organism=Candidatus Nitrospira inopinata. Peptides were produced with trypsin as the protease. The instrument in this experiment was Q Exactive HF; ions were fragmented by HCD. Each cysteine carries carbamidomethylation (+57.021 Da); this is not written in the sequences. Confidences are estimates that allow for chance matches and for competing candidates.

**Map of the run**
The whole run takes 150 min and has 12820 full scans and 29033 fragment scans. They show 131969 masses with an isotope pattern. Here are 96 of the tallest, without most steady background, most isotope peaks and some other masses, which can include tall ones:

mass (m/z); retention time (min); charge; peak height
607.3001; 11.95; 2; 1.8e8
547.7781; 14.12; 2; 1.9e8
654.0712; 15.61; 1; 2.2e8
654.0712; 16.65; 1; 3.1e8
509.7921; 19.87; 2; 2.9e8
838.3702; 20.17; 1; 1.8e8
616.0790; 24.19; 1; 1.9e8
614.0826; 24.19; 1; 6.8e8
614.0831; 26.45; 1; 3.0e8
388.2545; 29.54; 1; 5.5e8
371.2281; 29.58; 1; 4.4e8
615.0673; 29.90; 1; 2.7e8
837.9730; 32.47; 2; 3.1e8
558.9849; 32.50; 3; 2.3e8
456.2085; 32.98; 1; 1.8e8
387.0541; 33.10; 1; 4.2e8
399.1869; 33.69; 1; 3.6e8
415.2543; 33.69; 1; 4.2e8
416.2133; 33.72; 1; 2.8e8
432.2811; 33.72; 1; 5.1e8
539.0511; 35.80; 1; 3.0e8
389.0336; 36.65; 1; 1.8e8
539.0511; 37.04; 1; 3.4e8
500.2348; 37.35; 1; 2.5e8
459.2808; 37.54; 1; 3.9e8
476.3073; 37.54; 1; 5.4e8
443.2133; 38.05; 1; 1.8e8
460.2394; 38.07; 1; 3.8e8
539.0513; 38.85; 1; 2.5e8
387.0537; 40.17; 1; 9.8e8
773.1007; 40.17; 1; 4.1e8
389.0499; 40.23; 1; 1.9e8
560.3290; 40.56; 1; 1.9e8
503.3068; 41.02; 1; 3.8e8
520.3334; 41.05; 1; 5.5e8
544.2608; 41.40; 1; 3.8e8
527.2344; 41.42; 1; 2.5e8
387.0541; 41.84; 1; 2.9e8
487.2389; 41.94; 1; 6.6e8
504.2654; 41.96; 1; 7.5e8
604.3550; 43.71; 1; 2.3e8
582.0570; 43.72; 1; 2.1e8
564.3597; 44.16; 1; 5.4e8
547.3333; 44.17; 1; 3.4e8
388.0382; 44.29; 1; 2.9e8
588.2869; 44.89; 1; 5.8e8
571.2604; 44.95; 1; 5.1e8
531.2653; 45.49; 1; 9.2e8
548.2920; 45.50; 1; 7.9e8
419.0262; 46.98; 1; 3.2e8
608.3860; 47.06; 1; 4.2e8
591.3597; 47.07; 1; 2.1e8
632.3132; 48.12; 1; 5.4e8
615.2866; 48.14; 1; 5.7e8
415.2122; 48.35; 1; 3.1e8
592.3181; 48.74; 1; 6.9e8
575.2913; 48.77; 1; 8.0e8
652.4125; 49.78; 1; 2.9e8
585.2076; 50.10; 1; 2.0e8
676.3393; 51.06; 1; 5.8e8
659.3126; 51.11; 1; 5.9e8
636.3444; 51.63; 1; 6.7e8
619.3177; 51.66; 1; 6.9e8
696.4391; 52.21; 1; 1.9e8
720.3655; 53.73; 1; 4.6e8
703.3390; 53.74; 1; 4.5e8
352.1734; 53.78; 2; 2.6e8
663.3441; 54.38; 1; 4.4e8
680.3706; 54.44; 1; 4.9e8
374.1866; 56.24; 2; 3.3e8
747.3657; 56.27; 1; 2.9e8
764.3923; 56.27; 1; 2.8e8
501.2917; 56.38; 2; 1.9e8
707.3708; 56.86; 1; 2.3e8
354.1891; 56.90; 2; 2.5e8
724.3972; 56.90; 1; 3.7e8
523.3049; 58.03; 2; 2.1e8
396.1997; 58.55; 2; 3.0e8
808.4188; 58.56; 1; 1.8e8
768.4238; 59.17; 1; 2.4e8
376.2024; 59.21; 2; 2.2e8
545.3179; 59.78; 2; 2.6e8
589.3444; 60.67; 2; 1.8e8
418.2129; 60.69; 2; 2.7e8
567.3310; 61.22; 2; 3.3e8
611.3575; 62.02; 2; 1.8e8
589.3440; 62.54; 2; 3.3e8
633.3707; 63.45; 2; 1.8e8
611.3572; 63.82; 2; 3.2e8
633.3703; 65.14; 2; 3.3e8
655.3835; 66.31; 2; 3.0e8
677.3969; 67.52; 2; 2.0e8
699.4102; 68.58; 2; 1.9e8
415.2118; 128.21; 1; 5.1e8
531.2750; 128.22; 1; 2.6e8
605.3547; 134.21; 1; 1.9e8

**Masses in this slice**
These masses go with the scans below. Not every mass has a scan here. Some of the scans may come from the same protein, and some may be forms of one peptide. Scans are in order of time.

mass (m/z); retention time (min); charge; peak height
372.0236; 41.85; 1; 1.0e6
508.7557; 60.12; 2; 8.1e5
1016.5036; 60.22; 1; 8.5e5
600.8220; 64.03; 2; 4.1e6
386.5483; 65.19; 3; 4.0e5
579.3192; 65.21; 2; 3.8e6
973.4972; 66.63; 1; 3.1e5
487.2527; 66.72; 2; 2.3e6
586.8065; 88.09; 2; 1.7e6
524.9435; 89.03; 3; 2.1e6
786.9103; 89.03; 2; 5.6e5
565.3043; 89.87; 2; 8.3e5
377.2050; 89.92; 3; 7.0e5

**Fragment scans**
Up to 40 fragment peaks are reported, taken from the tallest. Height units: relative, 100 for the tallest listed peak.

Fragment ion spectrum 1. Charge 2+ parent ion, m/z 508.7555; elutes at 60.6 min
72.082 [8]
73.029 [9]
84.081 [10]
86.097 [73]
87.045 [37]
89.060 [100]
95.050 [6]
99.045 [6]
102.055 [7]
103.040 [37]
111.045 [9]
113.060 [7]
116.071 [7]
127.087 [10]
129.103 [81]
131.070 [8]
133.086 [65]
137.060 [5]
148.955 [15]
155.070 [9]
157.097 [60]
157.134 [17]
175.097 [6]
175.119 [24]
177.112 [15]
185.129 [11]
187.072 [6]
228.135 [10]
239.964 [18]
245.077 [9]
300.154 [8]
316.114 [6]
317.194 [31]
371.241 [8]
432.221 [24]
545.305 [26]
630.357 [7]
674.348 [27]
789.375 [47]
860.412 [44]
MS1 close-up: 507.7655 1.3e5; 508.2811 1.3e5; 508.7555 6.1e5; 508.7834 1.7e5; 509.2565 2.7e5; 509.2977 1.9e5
Plausible peptides:
  [+43.0058]-LADELDAAR (good)
Fragment matches: 86.10 (immonium L/I), 102.06 (immonium E), 129.10 (a1), 157.10 (b1), 175.12 (y1), 187.07 (internal AD), 228.14 (b2), 245.08 (internal DE), 300.15 (internal LDA), 316.11 (internal ADE), 317.19 (y3), 432.22 (y4), 545.31 (y5), 674.35 (y6), 789.38 (y7), 860.41 (y8)

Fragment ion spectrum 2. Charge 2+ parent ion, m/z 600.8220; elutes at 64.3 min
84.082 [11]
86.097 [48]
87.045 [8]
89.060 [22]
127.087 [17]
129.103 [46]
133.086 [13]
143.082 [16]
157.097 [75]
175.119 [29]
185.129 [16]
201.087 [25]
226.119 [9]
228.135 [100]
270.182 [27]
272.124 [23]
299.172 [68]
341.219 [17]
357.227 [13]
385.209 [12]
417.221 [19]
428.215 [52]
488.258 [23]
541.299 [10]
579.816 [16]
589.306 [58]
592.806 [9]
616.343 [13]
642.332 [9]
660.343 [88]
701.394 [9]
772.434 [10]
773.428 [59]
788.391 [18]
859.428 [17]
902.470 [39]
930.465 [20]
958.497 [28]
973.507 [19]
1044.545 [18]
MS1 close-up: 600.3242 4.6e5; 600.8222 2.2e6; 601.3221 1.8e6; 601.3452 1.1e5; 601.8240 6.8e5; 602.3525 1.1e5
Plausible peptides:
  [+43.0058]-LAAELATANQR (good)
Fragment matches: 86.10 (immonium L/I), 129.10 (a1), 143.08 (internal AA), 157.10 (b1), 175.12 (y1), 185.13 (internal LA), 201.09 (internal AE), 228.14 (b2), 272.12 (internal AAE), 299.17 (b3), 385.21 (internal AAEL), 417.22 (y3), 428.22 (b4), 488.26 (y4), 541.30 (b5), 589.31 (y5), 642.33 (y6-H2O), 660.34 (y6), 773.43 (y7), 902.47 (y8), 973.51 (y9), 1044.55 (y10)

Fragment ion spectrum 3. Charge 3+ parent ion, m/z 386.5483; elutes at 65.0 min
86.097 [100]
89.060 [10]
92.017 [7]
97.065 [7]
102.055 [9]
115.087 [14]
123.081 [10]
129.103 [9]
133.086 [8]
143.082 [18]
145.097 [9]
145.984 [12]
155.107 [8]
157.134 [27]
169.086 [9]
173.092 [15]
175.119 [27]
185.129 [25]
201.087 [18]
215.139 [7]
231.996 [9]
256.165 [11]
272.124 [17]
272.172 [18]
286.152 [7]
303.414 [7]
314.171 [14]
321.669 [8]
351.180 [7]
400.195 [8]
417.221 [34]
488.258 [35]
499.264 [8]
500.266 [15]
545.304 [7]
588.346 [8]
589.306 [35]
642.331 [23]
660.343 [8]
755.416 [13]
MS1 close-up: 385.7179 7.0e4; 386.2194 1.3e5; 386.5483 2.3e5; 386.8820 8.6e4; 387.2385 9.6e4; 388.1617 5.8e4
Compared with scan 2, this peptide measures about 43.01 Da lighter. Shared peaks include that scan's y1, y3, y4, y5 and y6. Moved by the same mass: that scan's b2 to 185.13, b3 to 256.17.
Plausible peptides:
  LAAELATANQR (firm)
Fragment matches: 86.10 (immonium L/I), 102.06 (immonium E), 115.09 (internal AA-CO), 143.08 (internal AA), 145.10 (internal AT-CO), 157.13 (a2), 173.09 (internal AT), 175.12 (y1), 185.13 (b2), 201.09 (internal AE), 256.17 (b3), 272.12 (internal AAE), 286.15 (y2-NH3), 314.17 (internal AEL), 321.67 (y6-H2O++), 400.20 (y3-NH3), 417.22 (y3), 488.26 (y4), 589.31 (y5), 642.33 (y6-H2O), 660.34 (y6), 755.42 (y7-H2O)

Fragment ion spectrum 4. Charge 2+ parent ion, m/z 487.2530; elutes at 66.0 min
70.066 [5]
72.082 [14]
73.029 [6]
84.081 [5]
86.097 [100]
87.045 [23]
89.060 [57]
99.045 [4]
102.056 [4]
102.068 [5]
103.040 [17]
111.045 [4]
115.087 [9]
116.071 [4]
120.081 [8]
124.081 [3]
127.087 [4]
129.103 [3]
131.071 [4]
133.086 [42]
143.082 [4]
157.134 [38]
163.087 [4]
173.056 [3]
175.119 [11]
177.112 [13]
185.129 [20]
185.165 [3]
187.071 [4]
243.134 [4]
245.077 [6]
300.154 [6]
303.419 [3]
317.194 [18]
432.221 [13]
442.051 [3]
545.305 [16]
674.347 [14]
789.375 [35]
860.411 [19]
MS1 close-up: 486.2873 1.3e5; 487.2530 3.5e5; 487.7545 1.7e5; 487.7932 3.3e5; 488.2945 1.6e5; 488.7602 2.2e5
Relative to scan 1, this peptide measures about 43.00 Da lighter. The peaks in common include scan 1's y1, y3, y4, y5, y6, y7 and y8. Moved by the same mass: scan 1's b2 to 185.13.
Plausible peptides:
  LADELDAAR (firm)
Fragment matches: 86.10 (immonium L/I), 102.06 (immonium E), 115.09 (internal AA-CO), 143.08 (internal AA), 157.13 (a2), 175.12 (y1), 185.13 (b2), 187.07 (internal AD), 243.13 (internal EL), 245.08 (internal DE), 300.15 (b3), 317.19 (y3), 432.22 (y4), 545.31 (y5), 674.35 (y6), 789.38 (y7), 860.41 (y8)

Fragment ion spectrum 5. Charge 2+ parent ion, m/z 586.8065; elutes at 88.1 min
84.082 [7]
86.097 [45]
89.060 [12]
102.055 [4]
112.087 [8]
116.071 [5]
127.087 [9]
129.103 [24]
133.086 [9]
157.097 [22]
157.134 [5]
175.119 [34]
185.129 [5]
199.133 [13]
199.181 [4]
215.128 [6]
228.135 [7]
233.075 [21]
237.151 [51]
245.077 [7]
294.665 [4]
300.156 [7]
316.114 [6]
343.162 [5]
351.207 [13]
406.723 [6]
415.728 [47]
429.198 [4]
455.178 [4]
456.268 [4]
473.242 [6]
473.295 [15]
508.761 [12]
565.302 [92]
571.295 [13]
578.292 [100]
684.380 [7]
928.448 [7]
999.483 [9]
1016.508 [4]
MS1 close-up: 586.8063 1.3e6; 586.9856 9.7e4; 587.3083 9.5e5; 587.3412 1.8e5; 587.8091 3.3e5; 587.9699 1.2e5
Compared with scan 1, the neutral mass is about 156.10 Da heavier. Recurring here: that scan's b1, b2 and y1. Shifted by that mass: that scan's y3 to 473.30 (y4 here), y8 to 1016.51 (y9 here).
Plausible peptides:
  [+43.0058]-LADELDAARR (fair)
Fragment matches: 86.10 (immonium L/I), 102.06 (immonium E), 112.09 (immonium R-NH3), 129.10 (a1), 157.10 (b1), 175.12 (y1), 228.14 (b2), 245.08 (internal DE), 294.67 (y5++), 300.16 (internal LDA), 316.11 (internal ADE), 343.16 (b3), 351.21 (y6++), 406.72 (y7-H2O++), 415.73 (y7++), 429.20 (internal ADEL), 456.27 (y4-NH3), 473.24 (y8++), 473.30 (y4), 508.76 (y9++), 571.30 (y5-NH3), 578.29 (precursor-NH3++), 684.38 (y6-NH3), 928.45 (y8-NH3), 999.48 (y9-NH3), 1016.51 (y9)

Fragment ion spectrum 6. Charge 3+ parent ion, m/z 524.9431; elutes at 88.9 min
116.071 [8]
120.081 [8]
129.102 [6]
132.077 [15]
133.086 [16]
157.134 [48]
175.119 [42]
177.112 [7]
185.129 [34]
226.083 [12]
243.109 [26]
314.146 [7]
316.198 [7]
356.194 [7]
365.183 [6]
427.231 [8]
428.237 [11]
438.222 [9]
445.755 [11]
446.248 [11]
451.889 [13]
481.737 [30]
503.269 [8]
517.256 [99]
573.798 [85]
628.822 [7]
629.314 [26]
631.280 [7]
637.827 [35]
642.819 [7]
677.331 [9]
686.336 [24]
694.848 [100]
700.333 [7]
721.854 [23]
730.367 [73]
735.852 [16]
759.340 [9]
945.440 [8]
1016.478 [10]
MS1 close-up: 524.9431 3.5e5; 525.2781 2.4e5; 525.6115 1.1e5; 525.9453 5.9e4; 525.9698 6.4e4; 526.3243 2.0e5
Plausible peptides:
  LANQLASVQSDRDR (firm)
Fragment matches: 157.13 (a2), 175.12 (y1), 185.13 (b2), 243.11 (internal NQ), 314.15 (internal ANQ), 356.19 (internal NQL), 427.23 (b4), 428.24 (y3-H2O), 438.22 (y7++), 446.25 (y3), 481.74 (y8++), 517.26 (y9++), 573.80 (y10++), 628.82 (y11-H2O++), 629.31 (y11-NH3++), 631.28 (y5-NH3), 637.83 (y11++), 686.34 (y12-NH3++), 694.85 (y12++), 721.85 (y13-NH3++), 730.37 (y13++), 759.34 (y6-NH3), 945.44 (y8-NH3), 1016.48 (y9-NH3)

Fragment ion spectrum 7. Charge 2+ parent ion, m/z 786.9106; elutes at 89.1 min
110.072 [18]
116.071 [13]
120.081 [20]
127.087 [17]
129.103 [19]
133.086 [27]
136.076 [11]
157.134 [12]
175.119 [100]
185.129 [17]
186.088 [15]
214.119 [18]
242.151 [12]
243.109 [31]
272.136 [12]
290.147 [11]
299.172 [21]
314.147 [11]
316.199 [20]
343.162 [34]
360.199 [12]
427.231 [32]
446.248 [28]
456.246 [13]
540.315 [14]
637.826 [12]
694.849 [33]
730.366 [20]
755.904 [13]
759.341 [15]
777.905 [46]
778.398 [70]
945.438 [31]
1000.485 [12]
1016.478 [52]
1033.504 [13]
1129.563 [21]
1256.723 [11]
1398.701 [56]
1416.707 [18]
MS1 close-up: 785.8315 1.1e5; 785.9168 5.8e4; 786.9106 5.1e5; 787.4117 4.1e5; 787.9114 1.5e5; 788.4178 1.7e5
Same neutral mass as scan 6, in a different charge state and at about the same time. The peaks in common include scan 6's b2, b4, y1, y3, y11++, y12++ and y13++.
Plausible peptides:
  LANQLASVQSDRDR (firm)
Fragment matches: 157.13 (a2), 175.12 (y1), 185.13 (b2), 186.09 (internal AN), 242.15 (internal QL), 243.11 (internal NQ), 272.14 (y2-H2O), 290.15 (y2), 299.17 (b3), 314.15 (internal ANQ), 427.23 (b4), 446.25 (y3), 540.32 (b5), 637.83 (y11++), 694.85 (y12++), 730.37 (y13++), 759.34 (y6-NH3), 777.91 (precursor-H2O++), 778.40 (precursor-NH3++), 945.44 (y8-NH3), 1016.48 (y9-NH3), 1033.50 (y9), 1129.56 (y10-NH3), 1398.70 (b13)

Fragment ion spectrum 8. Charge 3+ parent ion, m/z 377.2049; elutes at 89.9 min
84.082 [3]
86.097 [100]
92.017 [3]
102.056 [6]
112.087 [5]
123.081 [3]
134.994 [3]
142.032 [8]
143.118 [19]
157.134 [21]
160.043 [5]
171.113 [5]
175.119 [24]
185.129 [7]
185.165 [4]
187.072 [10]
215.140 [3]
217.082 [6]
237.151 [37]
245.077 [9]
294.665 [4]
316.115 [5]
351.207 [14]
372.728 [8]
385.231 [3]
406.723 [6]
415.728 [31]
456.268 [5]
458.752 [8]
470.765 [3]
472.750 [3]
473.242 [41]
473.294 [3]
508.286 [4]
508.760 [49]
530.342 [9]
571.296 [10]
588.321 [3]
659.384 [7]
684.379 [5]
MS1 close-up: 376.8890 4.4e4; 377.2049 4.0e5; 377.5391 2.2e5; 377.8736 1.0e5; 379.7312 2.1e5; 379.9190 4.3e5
Relative to scan 4, the neutral mass is about 156.10 Da heavier. Recurring here: scan 4's b2 and y1. Shifted by that mass: that scan's y3 to 473.29 (y4 here), y4 to 588.32 (y5 here).
Plausible peptides:
  LADELDAARR (firm)
Fragment matches: 86.10 (immonium L/I), 102.06 (immonium E), 112.09 (immonium R-NH3), 157.13 (a2), 175.12 (y1), 185.13 (b2), 187.07 (internal AD), 217.08 (internal DE-CO), 237.15 (y4++), 245.08 (internal DE), 294.67 (y5++), 316.12 (internal ADE), 351.21 (y6++), 385.23 (y3-NH3), 406.72 (y7-H2O++), 415.73 (y7++), 456.27 (y4-NH3), 473.24 (y8++), 473.29 (y4), 508.76 (y9++), 571.30 (y5-NH3), 588.32 (y5), 684.38 (y6-NH3)

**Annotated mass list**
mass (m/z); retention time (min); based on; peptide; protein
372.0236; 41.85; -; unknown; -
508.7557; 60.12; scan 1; [+43.0058]-LADELDAAR; Putative Outer membrane protein, OmpA/MotB family (A0A0S4L0I5)
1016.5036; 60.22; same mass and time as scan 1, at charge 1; [+43.0058]-LADELDAAR; Putative Outer membrane protein, OmpA/MotB family (A0A0S4L0I5)
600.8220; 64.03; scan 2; [+43.0058]-LAAELATANQR; Putative Outer membrane protein, OmpA/MotB family (A0A0S4L0I5)
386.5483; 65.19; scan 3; LAAELATANQR; Putative Outer membrane protein, OmpA/MotB family (A0A0S4L0I5)
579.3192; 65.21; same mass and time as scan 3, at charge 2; LAAELATANQR; Putative Outer membrane protein, OmpA/MotB family (A0A0S4L0I5)
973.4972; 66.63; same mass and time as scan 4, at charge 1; LADELDAAR; Putative Outer membrane protein, OmpA/MotB family (A0A0S4L0I5)
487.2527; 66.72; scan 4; LADELDAAR; Putative Outer membrane protein, OmpA/MotB family (A0A0S4L0I5)
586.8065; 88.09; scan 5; [+43.0058]-LADELDAARR (uncertain); Putative Outer membrane protein, OmpA/MotB family (A0A0S4L0I5), if the peptide is right
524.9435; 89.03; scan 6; LANQLASVQSDRDR; Putative Outer membrane protein, OmpA/MotB family (A0A0S4L0I5)
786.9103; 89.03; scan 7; LANQLASVQSDRDR; Putative Outer membrane protein, OmpA/MotB family (A0A0S4L0I5)
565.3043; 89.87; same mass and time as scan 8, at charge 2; LADELDAARR; Putative Outer membrane protein, OmpA/MotB family (A0A0S4L0I5)
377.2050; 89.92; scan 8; LADELDAARR; Putative Outer membrane protein, OmpA/MotB family (A0A0S4L0I5)

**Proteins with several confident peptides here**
- Scans 1, 2, 3, 4, 6, 7 and 8: 4 peptides of Putative Outer membrane protein, OmpA/MotB family (NITINOP_3176, A0A0S4L0I5, Candidatus Nitrospira). These scans cover residues 68-77 and 113-137 of its 304 residues. Scan 5 may belong here too.